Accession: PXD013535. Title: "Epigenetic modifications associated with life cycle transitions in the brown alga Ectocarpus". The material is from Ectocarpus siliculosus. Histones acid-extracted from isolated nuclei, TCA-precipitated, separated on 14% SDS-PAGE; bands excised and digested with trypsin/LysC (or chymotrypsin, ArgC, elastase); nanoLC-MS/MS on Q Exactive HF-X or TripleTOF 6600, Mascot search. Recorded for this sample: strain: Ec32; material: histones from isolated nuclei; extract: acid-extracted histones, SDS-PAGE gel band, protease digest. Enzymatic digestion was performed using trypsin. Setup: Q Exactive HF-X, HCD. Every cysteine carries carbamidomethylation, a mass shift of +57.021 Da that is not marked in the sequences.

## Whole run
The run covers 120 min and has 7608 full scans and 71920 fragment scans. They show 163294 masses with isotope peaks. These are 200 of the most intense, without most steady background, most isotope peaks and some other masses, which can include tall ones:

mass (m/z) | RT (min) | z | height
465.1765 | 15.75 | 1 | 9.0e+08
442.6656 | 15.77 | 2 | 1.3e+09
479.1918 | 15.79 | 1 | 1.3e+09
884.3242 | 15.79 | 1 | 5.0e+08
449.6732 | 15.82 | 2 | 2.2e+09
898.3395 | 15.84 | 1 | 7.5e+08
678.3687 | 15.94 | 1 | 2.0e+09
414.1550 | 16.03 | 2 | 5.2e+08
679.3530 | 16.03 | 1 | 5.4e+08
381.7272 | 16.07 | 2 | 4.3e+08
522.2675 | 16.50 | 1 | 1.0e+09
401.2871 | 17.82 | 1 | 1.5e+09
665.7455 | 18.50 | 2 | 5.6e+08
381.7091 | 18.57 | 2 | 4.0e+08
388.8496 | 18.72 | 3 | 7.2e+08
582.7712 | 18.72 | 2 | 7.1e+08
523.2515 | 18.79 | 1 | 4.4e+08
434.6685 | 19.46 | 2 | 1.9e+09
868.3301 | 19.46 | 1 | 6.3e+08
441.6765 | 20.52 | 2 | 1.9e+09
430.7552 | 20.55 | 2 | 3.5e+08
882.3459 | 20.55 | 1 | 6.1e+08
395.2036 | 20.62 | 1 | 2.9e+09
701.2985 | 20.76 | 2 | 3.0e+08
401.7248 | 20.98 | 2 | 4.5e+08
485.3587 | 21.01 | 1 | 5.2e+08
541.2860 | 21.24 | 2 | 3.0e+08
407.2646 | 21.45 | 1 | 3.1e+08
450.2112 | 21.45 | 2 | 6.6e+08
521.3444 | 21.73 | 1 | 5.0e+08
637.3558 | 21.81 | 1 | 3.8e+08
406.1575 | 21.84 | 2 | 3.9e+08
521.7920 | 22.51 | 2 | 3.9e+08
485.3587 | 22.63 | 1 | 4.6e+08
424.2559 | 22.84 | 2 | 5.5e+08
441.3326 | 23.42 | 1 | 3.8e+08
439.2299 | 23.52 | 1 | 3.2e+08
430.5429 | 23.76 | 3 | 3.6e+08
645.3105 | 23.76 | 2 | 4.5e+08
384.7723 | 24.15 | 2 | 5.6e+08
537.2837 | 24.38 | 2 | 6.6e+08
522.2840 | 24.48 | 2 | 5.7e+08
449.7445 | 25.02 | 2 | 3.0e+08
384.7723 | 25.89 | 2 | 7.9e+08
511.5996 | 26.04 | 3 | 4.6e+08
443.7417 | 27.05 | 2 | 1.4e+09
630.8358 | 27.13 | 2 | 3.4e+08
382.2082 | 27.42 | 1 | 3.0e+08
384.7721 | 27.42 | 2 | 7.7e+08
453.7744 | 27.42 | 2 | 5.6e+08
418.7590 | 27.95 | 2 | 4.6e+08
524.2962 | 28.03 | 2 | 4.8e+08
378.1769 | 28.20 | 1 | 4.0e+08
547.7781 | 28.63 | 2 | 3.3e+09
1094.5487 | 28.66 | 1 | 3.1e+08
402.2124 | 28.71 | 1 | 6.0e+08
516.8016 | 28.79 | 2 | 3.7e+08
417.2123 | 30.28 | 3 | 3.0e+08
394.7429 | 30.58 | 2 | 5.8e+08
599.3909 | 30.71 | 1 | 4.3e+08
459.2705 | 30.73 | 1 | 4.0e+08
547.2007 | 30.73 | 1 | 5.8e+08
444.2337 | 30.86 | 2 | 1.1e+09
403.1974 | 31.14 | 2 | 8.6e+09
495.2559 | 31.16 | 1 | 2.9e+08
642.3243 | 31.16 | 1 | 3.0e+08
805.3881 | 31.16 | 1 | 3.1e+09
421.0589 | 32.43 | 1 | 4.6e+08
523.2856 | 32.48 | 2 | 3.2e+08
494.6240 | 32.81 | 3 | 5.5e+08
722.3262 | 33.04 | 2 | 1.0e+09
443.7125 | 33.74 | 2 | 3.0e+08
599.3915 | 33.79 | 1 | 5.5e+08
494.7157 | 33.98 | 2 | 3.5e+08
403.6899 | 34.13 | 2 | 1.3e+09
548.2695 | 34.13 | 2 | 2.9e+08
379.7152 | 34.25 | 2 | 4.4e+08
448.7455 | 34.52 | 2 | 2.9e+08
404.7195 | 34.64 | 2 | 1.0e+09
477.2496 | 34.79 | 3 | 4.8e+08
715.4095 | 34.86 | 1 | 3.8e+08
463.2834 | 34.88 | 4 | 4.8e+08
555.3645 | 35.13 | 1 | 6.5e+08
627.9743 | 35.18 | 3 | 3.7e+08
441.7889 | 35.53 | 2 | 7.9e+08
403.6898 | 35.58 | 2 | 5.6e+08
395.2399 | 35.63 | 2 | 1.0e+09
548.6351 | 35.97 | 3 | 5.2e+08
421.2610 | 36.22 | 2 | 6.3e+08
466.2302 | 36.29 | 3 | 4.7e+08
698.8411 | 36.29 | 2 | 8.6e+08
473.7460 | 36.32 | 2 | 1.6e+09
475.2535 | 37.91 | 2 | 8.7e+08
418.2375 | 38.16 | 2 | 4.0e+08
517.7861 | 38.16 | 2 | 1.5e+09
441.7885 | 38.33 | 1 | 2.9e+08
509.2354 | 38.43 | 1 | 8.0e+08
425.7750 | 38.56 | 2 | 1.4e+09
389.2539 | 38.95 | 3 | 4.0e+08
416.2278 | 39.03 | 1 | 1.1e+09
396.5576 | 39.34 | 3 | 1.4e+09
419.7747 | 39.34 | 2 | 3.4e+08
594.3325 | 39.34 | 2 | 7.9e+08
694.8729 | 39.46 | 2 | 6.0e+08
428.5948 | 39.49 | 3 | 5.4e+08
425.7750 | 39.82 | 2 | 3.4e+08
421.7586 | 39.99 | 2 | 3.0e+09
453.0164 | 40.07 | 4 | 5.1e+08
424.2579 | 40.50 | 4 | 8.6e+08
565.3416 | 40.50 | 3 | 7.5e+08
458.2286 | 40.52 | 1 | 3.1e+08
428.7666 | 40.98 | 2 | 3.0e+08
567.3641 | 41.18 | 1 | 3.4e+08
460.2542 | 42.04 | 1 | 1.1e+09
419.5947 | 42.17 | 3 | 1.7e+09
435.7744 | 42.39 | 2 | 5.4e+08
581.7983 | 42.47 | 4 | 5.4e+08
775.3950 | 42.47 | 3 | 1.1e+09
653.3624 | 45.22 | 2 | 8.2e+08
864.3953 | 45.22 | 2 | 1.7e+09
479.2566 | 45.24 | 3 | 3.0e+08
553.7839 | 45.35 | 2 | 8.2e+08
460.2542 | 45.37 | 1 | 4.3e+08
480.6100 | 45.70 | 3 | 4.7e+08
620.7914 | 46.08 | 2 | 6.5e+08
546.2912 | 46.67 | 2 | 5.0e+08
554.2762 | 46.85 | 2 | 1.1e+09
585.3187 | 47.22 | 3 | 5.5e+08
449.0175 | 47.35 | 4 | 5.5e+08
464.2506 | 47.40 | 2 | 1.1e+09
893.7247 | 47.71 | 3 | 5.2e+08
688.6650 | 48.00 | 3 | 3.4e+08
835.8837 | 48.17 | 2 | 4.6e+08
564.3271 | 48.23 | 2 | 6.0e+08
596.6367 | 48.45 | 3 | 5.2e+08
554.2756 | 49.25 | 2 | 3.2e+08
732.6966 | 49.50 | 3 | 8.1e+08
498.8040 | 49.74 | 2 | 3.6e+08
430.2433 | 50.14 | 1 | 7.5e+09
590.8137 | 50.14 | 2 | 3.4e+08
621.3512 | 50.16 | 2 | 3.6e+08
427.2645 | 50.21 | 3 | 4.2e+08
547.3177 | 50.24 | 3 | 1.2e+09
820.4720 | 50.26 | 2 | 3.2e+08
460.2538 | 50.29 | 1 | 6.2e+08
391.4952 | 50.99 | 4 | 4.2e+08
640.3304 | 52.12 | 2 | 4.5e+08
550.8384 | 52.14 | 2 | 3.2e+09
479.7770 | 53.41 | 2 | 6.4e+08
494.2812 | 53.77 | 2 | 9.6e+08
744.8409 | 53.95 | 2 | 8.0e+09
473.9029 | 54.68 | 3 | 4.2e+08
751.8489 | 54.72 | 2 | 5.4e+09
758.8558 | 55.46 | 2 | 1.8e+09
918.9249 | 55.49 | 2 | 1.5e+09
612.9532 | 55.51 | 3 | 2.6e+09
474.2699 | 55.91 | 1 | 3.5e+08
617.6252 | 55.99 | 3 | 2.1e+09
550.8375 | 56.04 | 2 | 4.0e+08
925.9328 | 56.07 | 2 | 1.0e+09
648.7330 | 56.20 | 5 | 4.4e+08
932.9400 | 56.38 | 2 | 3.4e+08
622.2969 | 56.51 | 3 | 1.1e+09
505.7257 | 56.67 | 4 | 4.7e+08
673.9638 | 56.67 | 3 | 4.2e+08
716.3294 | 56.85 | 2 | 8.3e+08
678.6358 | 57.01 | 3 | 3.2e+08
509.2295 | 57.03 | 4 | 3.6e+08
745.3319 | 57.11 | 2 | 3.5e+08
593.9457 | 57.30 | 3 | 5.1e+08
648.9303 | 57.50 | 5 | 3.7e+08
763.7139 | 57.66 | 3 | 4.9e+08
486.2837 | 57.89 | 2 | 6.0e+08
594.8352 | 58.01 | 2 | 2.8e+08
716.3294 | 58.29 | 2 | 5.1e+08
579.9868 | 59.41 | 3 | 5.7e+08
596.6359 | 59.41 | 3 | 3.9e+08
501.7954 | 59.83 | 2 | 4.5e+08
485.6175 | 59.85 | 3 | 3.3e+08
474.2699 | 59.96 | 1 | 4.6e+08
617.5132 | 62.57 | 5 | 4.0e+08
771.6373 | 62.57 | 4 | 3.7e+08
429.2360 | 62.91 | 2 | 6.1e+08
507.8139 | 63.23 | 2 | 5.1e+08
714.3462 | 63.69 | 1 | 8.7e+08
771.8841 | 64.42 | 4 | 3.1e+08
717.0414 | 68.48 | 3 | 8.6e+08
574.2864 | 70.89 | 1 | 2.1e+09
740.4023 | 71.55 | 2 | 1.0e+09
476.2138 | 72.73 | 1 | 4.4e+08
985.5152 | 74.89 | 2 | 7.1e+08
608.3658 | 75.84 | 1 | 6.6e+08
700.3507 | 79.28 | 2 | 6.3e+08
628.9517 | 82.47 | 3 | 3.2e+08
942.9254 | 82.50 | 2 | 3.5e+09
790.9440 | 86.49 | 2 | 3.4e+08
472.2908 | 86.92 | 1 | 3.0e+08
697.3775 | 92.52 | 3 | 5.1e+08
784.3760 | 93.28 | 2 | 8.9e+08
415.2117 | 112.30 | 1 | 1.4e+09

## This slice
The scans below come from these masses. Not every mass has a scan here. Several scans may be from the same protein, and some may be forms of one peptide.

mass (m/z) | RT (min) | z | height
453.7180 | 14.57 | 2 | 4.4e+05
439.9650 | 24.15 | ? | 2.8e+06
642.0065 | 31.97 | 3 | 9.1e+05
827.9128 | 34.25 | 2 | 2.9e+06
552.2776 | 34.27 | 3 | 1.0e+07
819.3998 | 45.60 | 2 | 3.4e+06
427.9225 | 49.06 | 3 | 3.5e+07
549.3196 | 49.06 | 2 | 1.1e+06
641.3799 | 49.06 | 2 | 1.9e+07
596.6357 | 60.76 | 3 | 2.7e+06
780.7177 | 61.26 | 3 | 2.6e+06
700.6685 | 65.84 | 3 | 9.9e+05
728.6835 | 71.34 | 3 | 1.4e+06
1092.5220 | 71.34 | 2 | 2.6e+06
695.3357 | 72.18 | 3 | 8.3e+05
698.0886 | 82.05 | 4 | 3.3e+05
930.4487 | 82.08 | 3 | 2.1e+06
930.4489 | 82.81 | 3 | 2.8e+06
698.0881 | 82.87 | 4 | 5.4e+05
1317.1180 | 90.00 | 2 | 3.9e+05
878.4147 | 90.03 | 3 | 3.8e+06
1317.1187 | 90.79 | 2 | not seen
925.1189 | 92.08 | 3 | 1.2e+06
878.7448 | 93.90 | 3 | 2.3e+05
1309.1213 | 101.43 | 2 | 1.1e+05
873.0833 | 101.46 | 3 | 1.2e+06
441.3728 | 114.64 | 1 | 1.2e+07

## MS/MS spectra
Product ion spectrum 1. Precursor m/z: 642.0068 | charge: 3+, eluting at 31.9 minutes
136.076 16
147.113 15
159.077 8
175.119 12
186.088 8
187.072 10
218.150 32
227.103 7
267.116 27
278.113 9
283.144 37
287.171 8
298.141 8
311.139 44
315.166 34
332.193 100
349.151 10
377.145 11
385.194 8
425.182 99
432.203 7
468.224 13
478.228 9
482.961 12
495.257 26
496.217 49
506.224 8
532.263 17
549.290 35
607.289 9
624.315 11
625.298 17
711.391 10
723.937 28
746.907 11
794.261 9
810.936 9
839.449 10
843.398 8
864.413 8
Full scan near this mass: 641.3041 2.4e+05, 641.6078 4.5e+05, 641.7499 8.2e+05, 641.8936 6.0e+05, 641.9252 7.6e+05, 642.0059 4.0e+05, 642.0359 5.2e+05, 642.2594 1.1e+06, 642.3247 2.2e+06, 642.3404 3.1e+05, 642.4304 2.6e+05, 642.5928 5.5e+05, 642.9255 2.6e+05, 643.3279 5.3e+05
Marked peaks: 136.076 Imm-Y, 432.203 y4, 607.289 y11^2, 711.391 b12^2, 746.907 b13^2, 810.936 b14^2, 839.449 b15^2
What it could be:
1. LRQQGKPHVYVDAQGEV [more likely than not]
Source protein: Uncharacterized protein (Esi_0220_0016, D8LIM4), if the peptide is right

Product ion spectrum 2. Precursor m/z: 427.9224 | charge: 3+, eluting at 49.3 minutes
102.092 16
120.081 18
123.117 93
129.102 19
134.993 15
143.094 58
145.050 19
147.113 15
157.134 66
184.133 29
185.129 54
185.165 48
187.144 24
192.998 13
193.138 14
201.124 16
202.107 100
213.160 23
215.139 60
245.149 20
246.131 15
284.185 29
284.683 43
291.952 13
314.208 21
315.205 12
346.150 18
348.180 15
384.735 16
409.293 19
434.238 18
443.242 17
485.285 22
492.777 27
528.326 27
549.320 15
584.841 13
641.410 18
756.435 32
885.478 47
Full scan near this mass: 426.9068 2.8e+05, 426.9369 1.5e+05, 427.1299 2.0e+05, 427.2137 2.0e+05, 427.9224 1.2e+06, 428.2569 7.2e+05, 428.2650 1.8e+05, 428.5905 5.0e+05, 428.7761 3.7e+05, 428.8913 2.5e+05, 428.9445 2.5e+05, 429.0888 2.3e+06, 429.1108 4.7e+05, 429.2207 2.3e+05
Marked peaks: 129.102 y1-H2O, 147.113 y1, 157.134 a2, 185.129 b2, 201.124 y2-NH3, 315.205 y3, 434.238 y8-H2O^2, 443.242 y8^2, 492.777 y9^2, 528.326 y5, 549.320 y10^2, 584.841 y11^2, 641.410 y6, 756.435 y7, 885.478 y8
What it could be:
1. LALVEDLGRPAK [almost certain]
Source protein: Uncharacterized protein (Esi_0220_0016, D8LIM4)

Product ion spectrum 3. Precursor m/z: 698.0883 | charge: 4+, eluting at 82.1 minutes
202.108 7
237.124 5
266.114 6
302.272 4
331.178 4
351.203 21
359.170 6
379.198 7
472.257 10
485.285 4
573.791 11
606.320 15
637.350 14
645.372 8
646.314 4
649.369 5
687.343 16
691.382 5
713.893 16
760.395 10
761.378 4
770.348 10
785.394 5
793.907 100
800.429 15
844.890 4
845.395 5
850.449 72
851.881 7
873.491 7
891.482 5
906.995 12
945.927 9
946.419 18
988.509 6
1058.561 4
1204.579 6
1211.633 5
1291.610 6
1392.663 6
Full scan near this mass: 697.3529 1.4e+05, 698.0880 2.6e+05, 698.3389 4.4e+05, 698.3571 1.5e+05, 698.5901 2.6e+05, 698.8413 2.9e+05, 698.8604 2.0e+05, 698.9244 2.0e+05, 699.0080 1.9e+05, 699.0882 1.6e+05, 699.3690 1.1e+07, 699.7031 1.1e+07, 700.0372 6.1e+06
Marked peaks: 331.178 a4, 359.170 b4, 472.257 b5, 645.372 y6, 646.314 y12^2, 687.343 b7, 760.395 y7, 770.348 y14^2, 800.429 b8, 851.881 y15^2, 873.491 y8, 945.927 y17^2, 988.509 y9, 1204.579 y11, 1291.610 y12, 1392.663 y13
What it could be:
1. PGGFISQLVSTYM[Oxidation]TSSEDLDAEAAKR [almost certain]
Source protein: Uncharacterized protein (Esi_0220_0016, D8LIM4)

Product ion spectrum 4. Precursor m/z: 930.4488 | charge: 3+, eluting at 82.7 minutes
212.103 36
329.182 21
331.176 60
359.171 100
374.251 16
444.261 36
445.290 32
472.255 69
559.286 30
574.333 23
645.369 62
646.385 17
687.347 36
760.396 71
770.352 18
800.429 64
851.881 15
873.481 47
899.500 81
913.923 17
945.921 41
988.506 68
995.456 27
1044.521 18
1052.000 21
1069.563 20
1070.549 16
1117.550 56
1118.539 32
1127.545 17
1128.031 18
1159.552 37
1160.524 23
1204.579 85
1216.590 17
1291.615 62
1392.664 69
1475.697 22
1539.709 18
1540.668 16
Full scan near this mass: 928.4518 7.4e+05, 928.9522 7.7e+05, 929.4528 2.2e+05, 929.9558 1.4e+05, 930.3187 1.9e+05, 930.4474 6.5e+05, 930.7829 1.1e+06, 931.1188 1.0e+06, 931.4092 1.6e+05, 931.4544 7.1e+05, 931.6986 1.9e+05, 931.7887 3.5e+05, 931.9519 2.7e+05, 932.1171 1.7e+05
The same neutral mass as scan 3, at another charge. Shared peaks include scan 3's y8, y9, y11, y12, y13, y14^2, y15^2 and y17^2.
Marked peaks: 212.103 b3, 329.182 ISQ internal, 331.176 a4, 359.171 b4, 374.251 y3, 444.261 a5, 445.290 y4, 472.255 b5, 559.286 b6, 574.333 y5, 645.369 y6, 687.347 b7, 760.396 y7, 770.352 y14^2, 800.429 b8, 851.881 y15^2, 873.481 y8, 899.500 b9, 913.923 y17-CH4SO^2, 945.921 y17^2, 988.506 y9, 995.456 y18^2, 1052.000 y19^2, 1069.563 b11-H2O, 1070.549 b11-NH3, 1117.550 y10, 1127.545 y21-CH4SO^2, 1159.552 y21^2, 1204.579 y11, 1291.615 y12, 1392.664 y13, 1475.697 y14-CH4SO, 1539.709 y14
What it could be:
1. PGGFISQLVSTYM[Oxidation]TSSEDLDAEAAKR [almost certain]
Source protein: Uncharacterized protein (Esi_0220_0016, D8LIM4)

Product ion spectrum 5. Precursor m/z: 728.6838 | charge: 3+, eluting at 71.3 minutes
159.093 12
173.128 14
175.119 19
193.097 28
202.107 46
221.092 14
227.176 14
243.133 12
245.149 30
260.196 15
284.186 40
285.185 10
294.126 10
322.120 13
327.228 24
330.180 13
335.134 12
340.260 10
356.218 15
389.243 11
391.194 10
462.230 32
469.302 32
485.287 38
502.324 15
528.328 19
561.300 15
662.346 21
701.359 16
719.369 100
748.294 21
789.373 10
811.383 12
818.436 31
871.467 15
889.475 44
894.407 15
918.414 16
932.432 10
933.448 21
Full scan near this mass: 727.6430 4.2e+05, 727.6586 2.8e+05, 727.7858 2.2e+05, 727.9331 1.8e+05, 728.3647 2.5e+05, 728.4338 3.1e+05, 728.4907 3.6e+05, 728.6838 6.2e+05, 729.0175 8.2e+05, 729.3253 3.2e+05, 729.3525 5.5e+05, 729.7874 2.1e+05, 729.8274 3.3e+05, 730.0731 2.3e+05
Marked peaks: 159.093 Imm-W, 175.119 y1, 193.097 a2, 221.092 b2, 335.134 b3, 391.194 y3, 462.230 y4, 561.300 y5, 662.346 y6, 701.359 y7-H2O, 719.369 y7, 818.436 y8, 871.467 y9-H2O, 889.475 y9
What it could be:
1. GYNPVYWNDSVAVGTVASER [almost certain]
Source protein: Uncharacterized protein (Esi_0220_0016, D8LIM4)

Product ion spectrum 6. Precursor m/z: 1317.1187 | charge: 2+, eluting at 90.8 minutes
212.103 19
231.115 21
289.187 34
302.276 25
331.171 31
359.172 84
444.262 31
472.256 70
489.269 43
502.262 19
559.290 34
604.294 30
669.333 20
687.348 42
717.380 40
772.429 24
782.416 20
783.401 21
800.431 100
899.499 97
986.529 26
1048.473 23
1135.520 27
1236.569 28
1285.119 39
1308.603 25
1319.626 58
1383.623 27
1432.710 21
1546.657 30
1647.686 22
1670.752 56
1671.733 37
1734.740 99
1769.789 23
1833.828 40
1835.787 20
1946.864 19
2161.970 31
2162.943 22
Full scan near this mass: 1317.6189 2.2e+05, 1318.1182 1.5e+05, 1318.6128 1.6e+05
Relative to scan 3, this peptide measures about 156.10 Da lighter. The peaks in common include scan 3's b4, b5, b7 and b8. Moved by the same mass: that scan's y6 to 489.269 (y5 here), y7 to 604.294 (y6 here), y8 to 717.380 (y7 here), y11 to 1048.473 (y10 here), y12 to 1135.520 (y11 here).
Marked peaks: 212.103 b3, 289.187 y3, 359.172 b4, 444.262 a5, 472.256 b5, 489.269 y5, 559.290 b6, 604.294 y6, 669.333 b7-H2O, 687.348 b7, 717.380 y7, 782.416 b8-H2O, 783.401 b8-NH3, 800.431 b8, 899.499 b9, 986.529 b10, 1048.473 y10, 1135.520 y11, 1236.569 y12, 1285.119 precursor-CH4SO^2, 1308.603 precursor-NH3^2, 1546.657 y14, 1647.686 y15, 1670.752 y16-CH4SO, 1734.740 y16, 1833.828 y17, 1946.864 y18, 2161.970 y20
What it could be:
1. PGGFISQLVSTYM[Oxidation]TSSEDLDAEAAK [almost certain]
Source protein: Uncharacterized protein (Esi_0220_0016, D8LIM4)

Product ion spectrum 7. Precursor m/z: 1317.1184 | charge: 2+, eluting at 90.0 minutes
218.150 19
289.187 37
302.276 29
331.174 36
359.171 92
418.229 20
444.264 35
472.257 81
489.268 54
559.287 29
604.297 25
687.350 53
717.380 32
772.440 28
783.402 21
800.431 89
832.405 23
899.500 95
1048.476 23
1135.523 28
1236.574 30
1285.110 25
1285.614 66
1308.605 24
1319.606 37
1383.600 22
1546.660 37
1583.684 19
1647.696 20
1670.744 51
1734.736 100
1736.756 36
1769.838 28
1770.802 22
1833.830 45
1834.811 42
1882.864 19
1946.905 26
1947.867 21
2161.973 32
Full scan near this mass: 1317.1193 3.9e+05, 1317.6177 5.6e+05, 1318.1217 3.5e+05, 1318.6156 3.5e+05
The same precursor as scan 6. Recurring here: that scan's y11, y12, y14, y15, y16, y17, y18 and y20.
Marked peaks: 218.150 y2, 289.187 y3, 331.174 a4, 359.171 b4, 418.229 y4, 444.264 a5, 472.257 b5, 489.268 y5, 559.287 b6, 604.297 y6, 687.350 b7, 717.380 y7, 772.440 a8, 783.402 b8-NH3, 800.431 b8, 832.405 y8, 899.500 b9, 1048.476 y10, 1135.523 y11, 1236.574 y12, 1308.605 precursor-NH3^2, 1319.606 y13-CH4SO, 1383.600 y13, 1546.660 y14, 1647.696 y15, 1670.744 y16-CH4SO, 1734.736 y16, 1833.830 y17, 1946.905 y18, 2161.973 y20
What it could be:
1. PGGFISQLVSTYM[Oxidation]TSSEDLDAEAAK [almost certain]
Source protein: Uncharacterized protein (Esi_0220_0016, D8LIM4)

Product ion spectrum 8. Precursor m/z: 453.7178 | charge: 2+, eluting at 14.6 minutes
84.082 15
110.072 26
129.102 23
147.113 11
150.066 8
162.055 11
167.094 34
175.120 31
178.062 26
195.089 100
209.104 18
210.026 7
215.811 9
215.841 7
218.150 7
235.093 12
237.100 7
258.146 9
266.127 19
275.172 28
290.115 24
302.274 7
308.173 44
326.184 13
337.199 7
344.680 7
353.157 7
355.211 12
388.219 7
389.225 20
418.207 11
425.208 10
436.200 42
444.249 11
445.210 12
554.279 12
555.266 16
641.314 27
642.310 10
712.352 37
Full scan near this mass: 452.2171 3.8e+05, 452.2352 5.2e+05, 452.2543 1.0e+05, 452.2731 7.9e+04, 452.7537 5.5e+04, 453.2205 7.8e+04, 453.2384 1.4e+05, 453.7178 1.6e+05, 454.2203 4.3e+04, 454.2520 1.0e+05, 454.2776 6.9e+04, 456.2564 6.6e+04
Marked peaks: 110.072 Imm-H, 167.094 a2, 175.120 y1, 195.089 b2, 209.104 HA internal, 266.127 b3, 353.157 b4, 425.208 y7^2, 445.210 precursor-NH3^2, 554.279 y4, 641.314 y5, 712.352 y6
What it could be:
1. GHASHQNR [almost certain]
Source protein: Uncharacterized protein (Esi_0220_0016, D8LIM4)

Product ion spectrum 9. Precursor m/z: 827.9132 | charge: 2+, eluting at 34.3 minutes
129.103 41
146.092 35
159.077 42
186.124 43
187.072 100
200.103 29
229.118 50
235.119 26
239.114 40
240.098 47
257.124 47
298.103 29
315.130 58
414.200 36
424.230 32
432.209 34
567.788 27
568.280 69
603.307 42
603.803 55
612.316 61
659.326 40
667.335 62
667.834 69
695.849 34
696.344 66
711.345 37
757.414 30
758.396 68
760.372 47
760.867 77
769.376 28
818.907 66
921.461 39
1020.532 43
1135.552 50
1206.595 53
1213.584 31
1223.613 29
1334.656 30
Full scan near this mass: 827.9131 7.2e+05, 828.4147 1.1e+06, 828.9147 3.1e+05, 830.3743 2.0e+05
Marked peaks: 159.077 DA-CO internal, 186.124 GK internal, 187.072 DA internal, 200.103 AQ internal, 229.118 y2-H2O, 235.119 PH internal, 239.114 b2-H2O, 240.098 b2-NH3, 257.124 b2, 315.130 DAQ internal, 414.200 y4-H2O, 424.230 b4-H2O, 432.209 y4, 567.788 b10-H2O^2, 568.280 b10-NH3^2, 603.307 b11-H2O^2, 603.803 b11-NH3^2, 612.316 b11^2, 659.326 b6-NH3, 667.335 b12-H2O^2, 667.834 b12-NH3^2, 695.849 b13-H2O^2, 696.344 b13-NH3^2, 711.345 PHVYVD internal, 757.414 b7-H2O, 758.396 b7-NH3, 760.372 b14-H2O^2, 760.867 b14-NH3^2, 769.376 b14^2, 818.907 precursor-H2O^2, 921.461 b8-NH3, 1020.532 b9-NH3, 1135.552 b10-NH3, 1206.595 b11-NH3, 1213.584 y11, 1223.613 b11, 1334.656 b12-NH3
What it could be:
1. QQGKPHVYVDAQGEV [highly likely]
Source protein: Uncharacterized protein (Esi_0220_0016, D8LIM4)

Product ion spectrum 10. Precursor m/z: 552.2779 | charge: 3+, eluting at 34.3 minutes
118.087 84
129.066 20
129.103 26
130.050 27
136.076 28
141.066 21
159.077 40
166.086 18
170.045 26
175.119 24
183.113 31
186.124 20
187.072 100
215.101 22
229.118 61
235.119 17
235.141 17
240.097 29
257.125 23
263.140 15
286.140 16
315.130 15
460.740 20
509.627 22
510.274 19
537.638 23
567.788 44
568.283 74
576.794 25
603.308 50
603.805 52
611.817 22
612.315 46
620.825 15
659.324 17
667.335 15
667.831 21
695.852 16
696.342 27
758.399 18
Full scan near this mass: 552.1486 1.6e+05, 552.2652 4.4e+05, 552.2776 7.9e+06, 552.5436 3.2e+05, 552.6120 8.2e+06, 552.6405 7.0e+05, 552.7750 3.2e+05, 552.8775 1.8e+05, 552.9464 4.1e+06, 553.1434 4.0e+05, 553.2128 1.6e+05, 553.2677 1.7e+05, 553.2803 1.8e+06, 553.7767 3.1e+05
Marked peaks: 118.087 y1, 136.076 Imm-Y, 159.077 DA-CO internal, 186.124 GK internal, 187.072 DA internal, 215.101 VD internal, 229.118 y2-H2O, 235.119 PH internal, 240.097 b2-NH3, 257.125 b2, 263.140 VY internal, 286.140 y3-H2O, 315.130 DAQ internal, 460.740 b8-H2O^2, 510.274 b9-H2O^2, 567.788 b10-H2O^2, 568.283 b10-NH3^2, 576.794 b10^2, 603.308 b11-H2O^2, 603.805 b11-NH3^2, 612.315 b11^2, 659.324 b6-NH3, 667.335 b12-H2O^2, 667.831 b12-NH3^2, 695.852 b13-H2O^2, 696.342 b13-NH3^2, 758.399 b7-NH3
What it could be:
1. QQGKPHVYVDAQGEV [highly likely]
Source protein: Uncharacterized protein (Esi_0220_0016, D8LIM4)

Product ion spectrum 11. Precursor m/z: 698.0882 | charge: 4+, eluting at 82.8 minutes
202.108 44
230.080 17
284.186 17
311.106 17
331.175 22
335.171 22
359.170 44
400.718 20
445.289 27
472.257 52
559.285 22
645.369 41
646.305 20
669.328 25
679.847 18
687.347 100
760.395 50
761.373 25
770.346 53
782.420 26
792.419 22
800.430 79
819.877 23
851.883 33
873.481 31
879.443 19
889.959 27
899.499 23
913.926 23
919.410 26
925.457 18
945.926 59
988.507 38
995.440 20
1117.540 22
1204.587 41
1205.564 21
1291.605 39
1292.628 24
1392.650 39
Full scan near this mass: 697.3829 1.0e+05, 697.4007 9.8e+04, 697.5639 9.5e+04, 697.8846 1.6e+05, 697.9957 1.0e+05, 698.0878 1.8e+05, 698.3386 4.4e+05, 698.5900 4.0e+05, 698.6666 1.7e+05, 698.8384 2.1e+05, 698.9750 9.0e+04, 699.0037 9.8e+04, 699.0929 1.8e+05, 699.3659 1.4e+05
The same precursor as scan 3. The peaks in common include scan 3's y9, y11, y12, y12^2, y13, y14^2, y15^2 and y17^2.
Marked peaks: 311.106 YM[Oxidation] internal, 331.175 a4, 359.170 b4, 445.289 y4, 472.257 b5, 559.285 b6, 645.369 y6, 646.305 y12^2, 669.328 b7-H2O, 687.347 b7, 760.395 y7, 770.346 y14^2, 782.420 b8-H2O, 800.430 b8, 851.883 y15^2, 873.481 y8, 899.499 b9, 913.926 y17-CH4SO^2, 945.926 y17^2, 988.507 y9, 995.440 y18^2, 1117.540 y10, 1204.587 y11, 1291.605 y12, 1392.650 y13
What it could be:
1. PGGFISQLVSTYM[Oxidation]TSSEDLDAEAAKR [almost certain]
Source protein: Uncharacterized protein (Esi_0220_0016, D8LIM4)

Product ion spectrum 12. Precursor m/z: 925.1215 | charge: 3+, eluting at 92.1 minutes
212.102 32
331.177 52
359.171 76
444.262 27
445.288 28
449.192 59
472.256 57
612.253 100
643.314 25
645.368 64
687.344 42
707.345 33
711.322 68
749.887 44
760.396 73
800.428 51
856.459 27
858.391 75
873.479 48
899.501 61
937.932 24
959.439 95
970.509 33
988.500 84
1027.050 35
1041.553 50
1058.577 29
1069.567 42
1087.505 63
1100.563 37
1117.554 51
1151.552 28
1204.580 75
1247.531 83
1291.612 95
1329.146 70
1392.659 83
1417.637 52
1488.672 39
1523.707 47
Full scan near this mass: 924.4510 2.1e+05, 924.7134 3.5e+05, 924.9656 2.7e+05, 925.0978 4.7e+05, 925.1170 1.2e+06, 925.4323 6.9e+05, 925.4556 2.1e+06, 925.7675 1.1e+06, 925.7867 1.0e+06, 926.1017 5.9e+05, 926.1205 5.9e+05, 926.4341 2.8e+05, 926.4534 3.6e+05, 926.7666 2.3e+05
Relative to scan 11, this peptide measures about 15.98 Da lighter. Recurring here: that scan's y6, y7, y8, y9, y10, y11, y12 and y13. Shifted by that mass, divided by the ion's charge: scan 11's y17^2 to 937.932.
Marked peaks: 212.102 b3, 331.177 a4, 359.171 b4, 444.262 a5, 445.288 y4, 472.256 b5, 645.368 y6, 687.344 b7, 760.396 y7, 800.428 b8, 856.459 y8-NH3, 873.479 y8, 899.501 b9, 937.932 y17^2, 988.500 y9, 1069.567 b11-H2O, 1117.554 y10, 1151.552 y21^2, 1204.580 y11, 1291.612 y12, 1392.659 y13, 1523.707 y14
What it could be:
1. PGGFISQLVSTYMTSSEDLDAEAAKR [highly likely]
Source protein: Uncharacterized protein (Esi_0220_0016, D8LIM4)

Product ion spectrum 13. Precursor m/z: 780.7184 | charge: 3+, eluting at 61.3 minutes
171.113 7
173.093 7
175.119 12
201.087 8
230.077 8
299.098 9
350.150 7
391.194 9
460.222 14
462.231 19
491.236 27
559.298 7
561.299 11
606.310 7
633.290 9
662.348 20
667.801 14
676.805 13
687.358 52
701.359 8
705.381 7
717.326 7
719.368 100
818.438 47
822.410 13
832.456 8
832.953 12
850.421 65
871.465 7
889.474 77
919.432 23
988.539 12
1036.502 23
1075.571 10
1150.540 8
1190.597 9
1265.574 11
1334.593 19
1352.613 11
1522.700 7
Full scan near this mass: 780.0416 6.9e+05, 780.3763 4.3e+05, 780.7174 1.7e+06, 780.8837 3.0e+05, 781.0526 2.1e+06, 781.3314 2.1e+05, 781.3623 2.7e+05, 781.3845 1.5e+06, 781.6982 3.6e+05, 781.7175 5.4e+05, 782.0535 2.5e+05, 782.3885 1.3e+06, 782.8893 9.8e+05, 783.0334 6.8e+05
Relative to scan 5, this peptide measures about 156.10 Da heavier. The peaks in common include scan 5's y1, y3, y4, y5, y6, y7, y8 and y9. Shifted by that mass: scan 5's b3 to 491.236 (b4 here).
Marked peaks: 171.113 VA internal, 175.119 y1, 230.077 ND internal, 350.150 YW internal, 391.194 y3, 462.231 y4, 491.236 b4, 561.299 y5, 633.290 b10^2, 662.348 y6, 667.801 b11-H2O^2, 676.805 b11^2, 687.358 b6, 701.359 y7-H2O, 719.368 y7, 818.438 y8, 850.421 b7, 871.465 y9-H2O, 889.474 y9, 988.539 y10, 1036.502 b8, 1075.571 y11, 1150.540 b9, 1190.597 y12, 1265.574 b10, 1334.593 b11-H2O, 1352.613 b11, 1522.700 b13
What it could be:
1. RGYNPVYWNDSVAVGTVASER [almost certain]
Source protein: Uncharacterized protein (Esi_0220_0016, D8LIM4)

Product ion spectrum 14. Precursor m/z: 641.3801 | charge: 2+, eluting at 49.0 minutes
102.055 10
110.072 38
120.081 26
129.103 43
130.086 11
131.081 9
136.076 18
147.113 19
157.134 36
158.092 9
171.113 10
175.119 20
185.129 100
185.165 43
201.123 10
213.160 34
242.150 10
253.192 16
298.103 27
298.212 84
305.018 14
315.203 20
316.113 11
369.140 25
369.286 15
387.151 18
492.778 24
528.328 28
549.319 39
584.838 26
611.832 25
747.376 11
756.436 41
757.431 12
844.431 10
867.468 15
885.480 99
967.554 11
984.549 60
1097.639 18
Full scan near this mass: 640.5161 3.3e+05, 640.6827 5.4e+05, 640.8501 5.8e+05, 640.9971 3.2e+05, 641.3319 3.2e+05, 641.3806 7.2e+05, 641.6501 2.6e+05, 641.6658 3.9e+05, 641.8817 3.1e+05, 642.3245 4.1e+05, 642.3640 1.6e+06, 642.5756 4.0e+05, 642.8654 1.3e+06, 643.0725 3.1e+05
The same neutral mass as scan 2, at another charge and at about the same time. The peaks in common include scan 2's y1, y3, y5, y7, y8, y9^2, y10^2 and y11^2.
Marked peaks: 102.055 Imm-E, 129.103 y1-H2O, 130.086 y1-NH3, 147.113 y1, 157.134 a2, 171.113 LG internal, 185.129 b2, 185.165 LV-CO internal, 201.123 y2-NH3, 213.160 LV internal, 298.212 b3, 315.203 y3, 492.778 y9^2, 528.328 y5, 549.319 y10^2, 584.838 y11^2, 756.436 y7, 867.468 y8-H2O, 885.480 y8, 967.554 b9, 984.549 y9, 1097.639 y10
What it could be:
1. LALVEDLGRPAK [almost certain]
Source protein: Uncharacterized protein (Esi_0220_0016, D8LIM4)

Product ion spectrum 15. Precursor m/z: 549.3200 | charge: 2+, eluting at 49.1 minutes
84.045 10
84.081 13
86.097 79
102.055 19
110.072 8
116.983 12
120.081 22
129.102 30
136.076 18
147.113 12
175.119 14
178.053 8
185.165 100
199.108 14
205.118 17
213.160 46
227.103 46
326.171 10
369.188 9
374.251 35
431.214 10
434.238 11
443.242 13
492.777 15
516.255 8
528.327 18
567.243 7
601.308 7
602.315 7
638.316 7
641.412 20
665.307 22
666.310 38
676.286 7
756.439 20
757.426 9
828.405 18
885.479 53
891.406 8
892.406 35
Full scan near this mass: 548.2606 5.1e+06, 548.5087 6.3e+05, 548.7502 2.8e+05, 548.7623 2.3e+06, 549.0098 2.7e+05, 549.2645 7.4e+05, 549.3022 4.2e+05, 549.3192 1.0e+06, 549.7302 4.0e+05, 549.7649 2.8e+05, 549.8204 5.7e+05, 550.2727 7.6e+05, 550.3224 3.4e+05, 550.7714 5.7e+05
Relative to scan 2, the neutral mass is about 184.12 Da lighter. The two peak together, so the shorter may have broken off the longer in the ion source. The peaks in common include that scan's y1, y5, y6, y7, y8, y8^2 and y9^2.
Marked peaks: 84.045 Imm-E-H2O, 84.081 Imm-K-NH3, 86.097 Imm-L/I, 102.055 Imm-E, 129.102 y1-H2O, 147.113 y1, 185.165 a2, 213.160 b2, 434.238 y8-H2O^2, 443.242 y8^2, 492.777 y9^2, 528.327 y5, 641.412 y6, 756.439 y7, 885.479 y8
What it could be:
1. LVEDLGRPAK [almost certain]
Source protein: Uncharacterized protein (Esi_0220_0016, D8LIM4)

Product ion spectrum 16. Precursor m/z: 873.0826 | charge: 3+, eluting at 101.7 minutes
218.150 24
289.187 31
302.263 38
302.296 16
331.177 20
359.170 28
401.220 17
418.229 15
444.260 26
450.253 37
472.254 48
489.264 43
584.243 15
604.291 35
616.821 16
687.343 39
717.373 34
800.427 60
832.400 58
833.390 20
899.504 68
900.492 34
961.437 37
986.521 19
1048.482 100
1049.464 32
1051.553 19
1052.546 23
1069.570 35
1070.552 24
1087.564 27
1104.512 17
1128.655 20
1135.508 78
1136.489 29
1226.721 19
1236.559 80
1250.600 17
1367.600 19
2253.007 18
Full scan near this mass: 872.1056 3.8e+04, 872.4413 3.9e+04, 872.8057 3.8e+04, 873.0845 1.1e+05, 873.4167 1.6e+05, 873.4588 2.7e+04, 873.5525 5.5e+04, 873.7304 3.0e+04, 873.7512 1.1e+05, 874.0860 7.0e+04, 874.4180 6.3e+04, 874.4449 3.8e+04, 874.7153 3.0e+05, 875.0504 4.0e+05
Compared with scan 7, this peptide measures about 16.00 Da lighter. Shared peaks include scan 7's y4, y5, y6, y7, y8, y10, y11 and y12. Shifted by that mass: that scan's y13 to 1367.600.
Marked peaks: 218.150 y2, 289.187 y3, 331.177 a4, 359.170 b4, 418.229 y4, 444.260 a5, 472.254 b5, 489.264 y5, 604.291 y6, 687.343 b7, 717.373 y7, 800.427 b8, 832.400 y8, 899.504 b9, 961.437 y9, 986.521 b10, 1048.482 y10, 1069.570 b11-H2O, 1070.552 b11-NH3, 1087.564 b11, 1135.508 y11, 1236.559 y12, 1367.600 y13
What it could be:
1. PGGFISQLVSTYMTSSEDLDAEAAK [almost certain]
Source protein: Uncharacterized protein (Esi_0220_0016, D8LIM4)

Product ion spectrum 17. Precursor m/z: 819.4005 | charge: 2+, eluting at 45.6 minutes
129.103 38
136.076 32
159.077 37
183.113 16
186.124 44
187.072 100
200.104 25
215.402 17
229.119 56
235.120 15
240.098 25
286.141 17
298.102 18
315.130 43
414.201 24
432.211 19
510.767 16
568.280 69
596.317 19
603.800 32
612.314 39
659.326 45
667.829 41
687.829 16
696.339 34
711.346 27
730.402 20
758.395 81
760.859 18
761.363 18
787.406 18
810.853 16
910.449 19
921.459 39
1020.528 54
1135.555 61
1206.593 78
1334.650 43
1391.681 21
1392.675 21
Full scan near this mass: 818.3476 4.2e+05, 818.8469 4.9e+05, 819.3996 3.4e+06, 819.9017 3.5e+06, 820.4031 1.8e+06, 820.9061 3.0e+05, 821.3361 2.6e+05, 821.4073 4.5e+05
Compared with scan 9, the neutral mass is about 17.03 Da lighter. The peaks in common include scan 9's y4. Moved by the same mass, divided by the ion's charge: that scan's b2 to 240.098, b11 to 1206.593, b11^2 to 603.800, b14^2 to 760.859.
Marked peaks: 136.076 Imm-Y, 159.077 DA-CO internal, 186.124 GK internal, 187.072 DA internal, 200.104 AQ internal, 229.119 y2-H2O, 235.120 PH internal, 240.098 b2, 286.141 y3-H2O, 315.130 DAQ internal, 414.201 y4-H2O, 432.211 y4, 510.767 b9^2, 568.280 b10^2, 596.317 PHVYV internal, 603.800 b11^2, 659.326 b6, 667.829 b12^2, 687.829 b13-NH3^2, 696.339 b13^2, 711.346 PHVYVD internal, 730.402 a7, 758.395 b7, 760.859 b14^2, 761.363 b14^2+i, 921.459 b8, 1020.528 b9, 1135.555 b10, 1206.593 b11, 1334.650 b12, 1391.681 b13, 1392.675 b13+i
What it could be:
1. [Gln->pyro-Glu]-QQGKPHVYVDAQGEV [almost certain]
Source protein: Uncharacterized protein (Esi_0220_0016, D8LIM4)

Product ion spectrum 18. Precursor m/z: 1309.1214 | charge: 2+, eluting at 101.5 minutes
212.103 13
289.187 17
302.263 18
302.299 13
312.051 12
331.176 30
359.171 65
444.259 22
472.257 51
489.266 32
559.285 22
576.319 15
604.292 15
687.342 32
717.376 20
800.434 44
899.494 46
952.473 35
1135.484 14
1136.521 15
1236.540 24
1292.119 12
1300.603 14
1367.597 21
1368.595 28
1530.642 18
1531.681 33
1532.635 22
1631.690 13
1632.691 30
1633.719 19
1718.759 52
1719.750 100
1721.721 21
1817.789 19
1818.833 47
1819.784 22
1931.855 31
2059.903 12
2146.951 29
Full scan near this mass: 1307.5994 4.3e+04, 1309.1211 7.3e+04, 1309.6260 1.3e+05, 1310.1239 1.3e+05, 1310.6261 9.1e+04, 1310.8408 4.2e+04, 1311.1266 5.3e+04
The same neutral mass as scan 16, at another charge and at about the same time. Shared peaks include scan 16's b8, b9, y3, y5, y6, y7, y12 and y13.
Marked peaks: 212.103 b3, 289.187 y3, 331.176 a4, 359.171 b4, 444.259 a5, 472.257 b5, 489.266 y5, 559.285 b6, 604.292 y6, 687.342 b7, 717.376 y7, 800.434 b8, 899.494 b9, 1236.540 y12, 1300.603 precursor-NH3^2, 1367.597 y13, 1368.595 y13+i, 1530.642 y14, 1631.690 y15, 1718.759 y16, 1719.750 y16+i, 1817.789 y17
What it could be:
1. PGGFISQLVSTYMTSSEDLDAEAAK [almost certain]
Source protein: Uncharacterized protein (Esi_0220_0016, D8LIM4)

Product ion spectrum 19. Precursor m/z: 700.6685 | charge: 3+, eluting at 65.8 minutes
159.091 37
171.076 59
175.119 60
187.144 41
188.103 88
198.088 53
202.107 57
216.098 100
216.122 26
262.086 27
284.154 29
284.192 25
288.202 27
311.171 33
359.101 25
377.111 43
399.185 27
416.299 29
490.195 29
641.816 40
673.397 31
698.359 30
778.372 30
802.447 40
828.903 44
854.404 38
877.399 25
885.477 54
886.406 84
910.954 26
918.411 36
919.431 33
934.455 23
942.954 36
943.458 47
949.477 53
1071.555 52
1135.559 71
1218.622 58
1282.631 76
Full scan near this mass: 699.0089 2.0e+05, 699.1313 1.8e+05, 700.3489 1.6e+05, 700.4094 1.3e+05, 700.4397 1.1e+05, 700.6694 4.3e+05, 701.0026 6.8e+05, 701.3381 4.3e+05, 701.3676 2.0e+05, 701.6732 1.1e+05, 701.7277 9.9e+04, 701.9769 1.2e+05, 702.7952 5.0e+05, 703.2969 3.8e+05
Marked peaks: 159.091 Imm-W, 175.119 y1, 188.103 a2, 198.088 b2-H2O, 216.098 b2, 262.086 TC internal, 288.202 y2, 311.171 b3-H2O, 359.101 DTC-H2O internal, 377.111 DTC internal, 416.299 y3, 490.195 IDTC internal, 641.816 y9^2, 673.397 y5, 698.359 y10^2, 778.372 y11^2, 802.447 y6, 828.903 y12^2, 877.399 y13-H2O^2, 885.477 y7-CH4SO, 886.406 y13^2, 910.954 y14-CH4SO^2, 942.954 y14^2, 943.458 y14^2+i, 949.477 y7, 1071.555 y8-CH4SO, 1135.559 y8, 1218.622 y9-CH4SO, 1282.631 y9
What it could be:
1. NTIDTCIFWM[Oxidation]EQEKLR [almost certain]
Source protein: Uncharacterized protein (Esi_0220_0016, D8LIM4)

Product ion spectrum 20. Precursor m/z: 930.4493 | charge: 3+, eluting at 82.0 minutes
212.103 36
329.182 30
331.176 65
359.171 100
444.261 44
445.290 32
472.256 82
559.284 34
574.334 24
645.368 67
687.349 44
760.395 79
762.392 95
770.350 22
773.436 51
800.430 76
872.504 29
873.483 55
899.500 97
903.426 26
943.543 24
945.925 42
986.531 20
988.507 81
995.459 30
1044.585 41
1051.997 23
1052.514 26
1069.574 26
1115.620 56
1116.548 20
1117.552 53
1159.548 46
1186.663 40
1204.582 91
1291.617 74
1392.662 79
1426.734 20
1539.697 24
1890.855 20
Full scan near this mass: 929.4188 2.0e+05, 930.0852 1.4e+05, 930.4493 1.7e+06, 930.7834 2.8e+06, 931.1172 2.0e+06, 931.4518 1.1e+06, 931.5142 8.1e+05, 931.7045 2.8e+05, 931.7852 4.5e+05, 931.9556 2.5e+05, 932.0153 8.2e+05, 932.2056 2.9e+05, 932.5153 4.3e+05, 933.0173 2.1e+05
Same precursor as scan 4. The peaks in common include that scan's y12, y13, y14, y14^2, y17^2, y18^2, y19^2 and y21^2.
Marked peaks: 212.103 b3, 329.182 ISQ internal, 331.176 a4, 359.171 b4, 444.261 a5, 445.290 y4, 472.256 b5, 559.284 b6, 574.334 y5, 645.368 y6, 687.349 b7, 760.395 y7, 770.350 y14^2, 800.430 b8, 873.483 y8, 899.500 b9, 945.925 y17^2, 986.531 b10, 988.507 y9, 995.459 y18^2, 1051.997 y19^2, 1069.574 b11-H2O, 1117.552 y10, 1159.548 y21^2, 1204.582 y11, 1291.617 y12, 1392.662 y13, 1539.697 y14, 1890.855 y17
What it could be:
1. PGGFISQLVSTYM[Oxidation]TSSEDLDAEAAKR [almost certain]
Source protein: Uncharacterized protein (Esi_0220_0016, D8LIM4)

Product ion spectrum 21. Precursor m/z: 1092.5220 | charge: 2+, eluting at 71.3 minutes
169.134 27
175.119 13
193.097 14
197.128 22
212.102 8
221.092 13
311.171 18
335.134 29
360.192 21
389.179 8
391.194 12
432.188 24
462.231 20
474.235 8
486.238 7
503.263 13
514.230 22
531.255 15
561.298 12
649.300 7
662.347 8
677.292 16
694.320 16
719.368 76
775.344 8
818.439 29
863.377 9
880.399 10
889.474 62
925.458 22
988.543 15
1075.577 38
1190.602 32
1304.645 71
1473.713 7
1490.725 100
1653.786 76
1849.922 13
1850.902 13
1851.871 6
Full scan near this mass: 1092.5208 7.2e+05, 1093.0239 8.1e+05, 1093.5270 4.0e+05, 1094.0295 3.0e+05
Same neutral mass as scan 5, in a different charge state and at about the same time. Shared peaks include that scan's y1, y3, y4, y5, y6, y7, y8 and y9.
Marked peaks: 169.134 PV-CO internal, 175.119 y1, 193.097 a2, 197.128 PV internal, 212.102 NP internal, 221.092 b2, 311.171 NPV internal, 335.134 b3, 360.192 PVY internal, 391.194 y3, 432.188 b4, 462.231 y4, 474.235 YNPV internal, 503.263 a5, 514.230 b5-NH3, 531.255 b5, 561.298 y5, 662.347 y6, 677.292 b6-NH3, 694.320 b6, 719.368 y7, 775.344 PVYWND internal, 818.439 y8, 863.377 b7-NH3, 880.399 b7, 889.474 y9, 925.458 y17^2, 988.543 y10, 1075.577 y11, 1190.602 y12, 1304.645 y13, 1490.725 y14, 1653.786 y15, 1849.922 y17
What it could be:
1. GYNPVYWNDSVAVGTVASER [almost certain]
Source protein: Uncharacterized protein (Esi_0220_0016, D8LIM4)

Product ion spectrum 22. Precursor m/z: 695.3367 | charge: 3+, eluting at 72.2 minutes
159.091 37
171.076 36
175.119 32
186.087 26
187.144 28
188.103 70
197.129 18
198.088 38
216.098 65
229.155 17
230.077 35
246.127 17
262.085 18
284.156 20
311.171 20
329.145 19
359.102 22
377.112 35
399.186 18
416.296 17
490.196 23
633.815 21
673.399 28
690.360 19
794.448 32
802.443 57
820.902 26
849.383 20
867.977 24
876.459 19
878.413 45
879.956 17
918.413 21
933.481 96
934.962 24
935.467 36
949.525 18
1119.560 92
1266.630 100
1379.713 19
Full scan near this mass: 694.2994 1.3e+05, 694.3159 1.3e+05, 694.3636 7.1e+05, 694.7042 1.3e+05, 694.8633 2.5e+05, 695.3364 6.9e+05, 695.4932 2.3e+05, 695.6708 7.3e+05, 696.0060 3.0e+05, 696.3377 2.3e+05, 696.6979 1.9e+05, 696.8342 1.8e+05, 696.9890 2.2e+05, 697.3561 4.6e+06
Against scan 19, this peptide measures about 16.00 Da lighter. Shared peaks include scan 19's b2, y1, y3, y5 and y6. Moved by the same mass, divided by the ion's charge: that scan's y7 to 933.481, y8 to 1119.560, y9 to 1266.630, y9^2 to 633.815, y10^2 to 690.360.
Marked peaks: 159.091 Imm-W, 175.119 y1, 188.103 a2, 198.088 b2-H2O, 216.098 b2, 262.085 TC internal, 311.171 b3-H2O, 359.102 DTC-H2O internal, 377.112 DTC internal, 416.296 y3, 490.196 IDTC internal, 633.815 y9^2, 673.399 y5, 690.360 y10^2, 802.443 y6, 820.902 y12^2, 878.413 y13^2, 933.481 y7, 934.962 y14^2, 935.467 y14^2+i, 1119.560 y8, 1266.630 y9, 1379.713 y10
What it could be:
1. NTIDTCIFWMEQEKLR [almost certain]
Source protein: Uncharacterized protein (Esi_0220_0016, D8LIM4)

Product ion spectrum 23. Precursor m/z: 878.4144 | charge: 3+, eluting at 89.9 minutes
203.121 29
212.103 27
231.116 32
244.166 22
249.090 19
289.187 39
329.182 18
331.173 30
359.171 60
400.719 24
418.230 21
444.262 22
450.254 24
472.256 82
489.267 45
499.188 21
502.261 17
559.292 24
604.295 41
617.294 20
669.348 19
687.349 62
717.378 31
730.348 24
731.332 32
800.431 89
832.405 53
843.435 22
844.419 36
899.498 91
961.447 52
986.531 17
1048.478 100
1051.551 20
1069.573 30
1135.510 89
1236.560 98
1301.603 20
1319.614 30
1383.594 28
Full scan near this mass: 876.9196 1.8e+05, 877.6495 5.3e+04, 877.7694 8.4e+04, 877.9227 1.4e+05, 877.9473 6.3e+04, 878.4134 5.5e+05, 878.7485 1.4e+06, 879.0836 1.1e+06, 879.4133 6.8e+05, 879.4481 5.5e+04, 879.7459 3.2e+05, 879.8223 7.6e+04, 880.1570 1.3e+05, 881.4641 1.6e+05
Same neutral mass as scan 7, in a different charge state and at about the same time. Recurring here: scan 7's y5, y6, y7, y8, y10, y11, y12 and y13.
Marked peaks: 212.103 b3, 249.090 M[Oxidation]T internal, 289.187 y3, 329.182 ISQ internal, 359.171 b4, 418.230 y4, 444.262 a5, 472.256 b5, 489.267 y5, 499.188 STYM[Oxidation] internal, 559.292 b6, 604.295 y6, 687.349 b7, 717.378 y7, 800.431 b8, 832.405 y8, 899.498 b9, 961.447 y9, 986.531 b10, 1048.478 y10, 1069.573 b11-H2O, 1135.510 y11, 1236.560 y12, 1383.594 y13
What it could be:
1. PGGFISQLVSTYM[Oxidation]TSSEDLDAEAAK [almost certain]
Source protein: Uncharacterized protein (Esi_0220_0016, D8LIM4)

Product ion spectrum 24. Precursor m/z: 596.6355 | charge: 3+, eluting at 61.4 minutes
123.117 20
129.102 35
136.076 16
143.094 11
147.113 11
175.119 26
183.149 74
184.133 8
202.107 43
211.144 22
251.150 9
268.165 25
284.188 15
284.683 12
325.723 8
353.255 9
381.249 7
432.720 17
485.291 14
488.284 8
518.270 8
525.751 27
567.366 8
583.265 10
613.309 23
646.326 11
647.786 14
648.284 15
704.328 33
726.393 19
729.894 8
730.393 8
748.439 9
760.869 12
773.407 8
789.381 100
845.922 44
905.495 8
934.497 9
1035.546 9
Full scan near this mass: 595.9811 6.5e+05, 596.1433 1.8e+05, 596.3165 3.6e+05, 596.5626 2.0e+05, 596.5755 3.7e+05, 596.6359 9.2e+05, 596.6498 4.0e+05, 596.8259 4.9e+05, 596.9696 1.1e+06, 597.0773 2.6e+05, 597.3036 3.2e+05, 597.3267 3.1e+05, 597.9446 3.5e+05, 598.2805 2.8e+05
Marked peaks: nothing assigned
What it could be: no peptide assigned

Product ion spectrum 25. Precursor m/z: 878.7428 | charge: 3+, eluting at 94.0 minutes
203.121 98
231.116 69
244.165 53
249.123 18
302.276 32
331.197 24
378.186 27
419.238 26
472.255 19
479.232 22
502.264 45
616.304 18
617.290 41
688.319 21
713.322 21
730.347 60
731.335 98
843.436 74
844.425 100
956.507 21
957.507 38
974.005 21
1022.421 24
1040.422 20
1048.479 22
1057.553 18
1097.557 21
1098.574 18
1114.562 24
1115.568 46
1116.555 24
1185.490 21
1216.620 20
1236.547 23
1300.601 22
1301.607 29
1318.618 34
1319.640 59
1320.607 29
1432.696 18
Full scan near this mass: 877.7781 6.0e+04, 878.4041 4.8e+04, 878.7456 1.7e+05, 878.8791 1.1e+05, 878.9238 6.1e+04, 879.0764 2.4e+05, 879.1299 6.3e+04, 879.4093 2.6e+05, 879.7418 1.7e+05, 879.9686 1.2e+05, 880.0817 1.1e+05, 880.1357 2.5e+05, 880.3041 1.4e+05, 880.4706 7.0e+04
Marked peaks: 472.255 b5, 688.319 b7, 1048.479 y10, 1236.547 y12
What it could be:
1. PGGFISQ[Deamidated]LVSTYM[Oxidation]TSSEDLDAEAAK [less likely]
Source protein: Uncharacterized protein (Esi_0220_0016, D8LIM4), if the peptide is right

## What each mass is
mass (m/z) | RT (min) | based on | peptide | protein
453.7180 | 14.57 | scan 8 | GHASHQNR | Uncharacterized protein (D8LIM4)
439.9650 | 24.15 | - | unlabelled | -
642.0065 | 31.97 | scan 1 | LRQQGKPHVYVDAQGEV (uncertain) | Uncharacterized protein (D8LIM4), if the peptide is right
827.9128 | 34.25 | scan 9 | QQGKPHVYVDAQGEV | Uncharacterized protein (D8LIM4)
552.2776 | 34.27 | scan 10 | QQGKPHVYVDAQGEV | Uncharacterized protein (D8LIM4)
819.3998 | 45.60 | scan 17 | [Gln->pyro-Glu]-QQGKPHVYVDAQGEV | Uncharacterized protein (D8LIM4)
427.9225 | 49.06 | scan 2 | LALVEDLGRPAK | Uncharacterized protein (D8LIM4)
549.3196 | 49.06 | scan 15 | LVEDLGRPAK | Uncharacterized protein (D8LIM4)
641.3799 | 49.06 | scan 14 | LALVEDLGRPAK | Uncharacterized protein (D8LIM4)
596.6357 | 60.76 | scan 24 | unlabelled | -
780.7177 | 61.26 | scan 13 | RGYNPVYWNDSVAVGTVASER | Uncharacterized protein (D8LIM4)
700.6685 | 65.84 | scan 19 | NTIDTCIFWM[Oxidation]EQEKLR | Uncharacterized protein (D8LIM4)
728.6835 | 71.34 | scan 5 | GYNPVYWNDSVAVGTVASER | Uncharacterized protein (D8LIM4)
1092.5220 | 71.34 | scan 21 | GYNPVYWNDSVAVGTVASER | Uncharacterized protein (D8LIM4)
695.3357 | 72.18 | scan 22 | NTIDTCIFWMEQEKLR | Uncharacterized protein (D8LIM4)
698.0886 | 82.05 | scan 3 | PGGFISQLVSTYM[Oxidation]TSSEDLDAEAAKR | Uncharacterized protein (D8LIM4)
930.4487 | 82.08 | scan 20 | PGGFISQLVSTYM[Oxidation]TSSEDLDAEAAKR | Uncharacterized protein (D8LIM4)
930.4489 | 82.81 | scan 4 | PGGFISQLVSTYM[Oxidation]TSSEDLDAEAAKR | Uncharacterized protein (D8LIM4)
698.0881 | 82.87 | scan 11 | PGGFISQLVSTYM[Oxidation]TSSEDLDAEAAKR | Uncharacterized protein (D8LIM4)
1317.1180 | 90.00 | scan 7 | PGGFISQLVSTYM[Oxidation]TSSEDLDAEAAK | Uncharacterized protein (D8LIM4)
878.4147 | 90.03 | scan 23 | PGGFISQLVSTYM[Oxidation]TSSEDLDAEAAK | Uncharacterized protein (D8LIM4)
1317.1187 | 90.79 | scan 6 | PGGFISQLVSTYM[Oxidation]TSSEDLDAEAAK | Uncharacterized protein (D8LIM4)
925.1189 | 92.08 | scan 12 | PGGFISQLVSTYMTSSEDLDAEAAKR | Uncharacterized protein (D8LIM4)
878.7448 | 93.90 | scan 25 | PGGFISQ[Deamidated]LVSTYM[Oxidation]TSSEDLDAEAAK (only a guess) | Uncharacterized protein (D8LIM4), if the peptide is right
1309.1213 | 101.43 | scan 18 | PGGFISQLVSTYMTSSEDLDAEAAK | Uncharacterized protein (D8LIM4)
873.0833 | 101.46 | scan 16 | PGGFISQLVSTYMTSSEDLDAEAAK | Uncharacterized protein (D8LIM4)
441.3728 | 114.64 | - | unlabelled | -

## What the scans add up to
- Scans 2, 3, 4, 5, 6, 7, 8, 9, 10, 11, 12, 13, 14, 15, 16, 17, 18, 19, 20, 21, 22 and 23: 9 peptides of Uncharacterized protein (Esi_0220_0016, D8LIM4). These scans cover residues 2-47 and 63-114 of its 114 residues. Scans 1 and 25 may belong here too.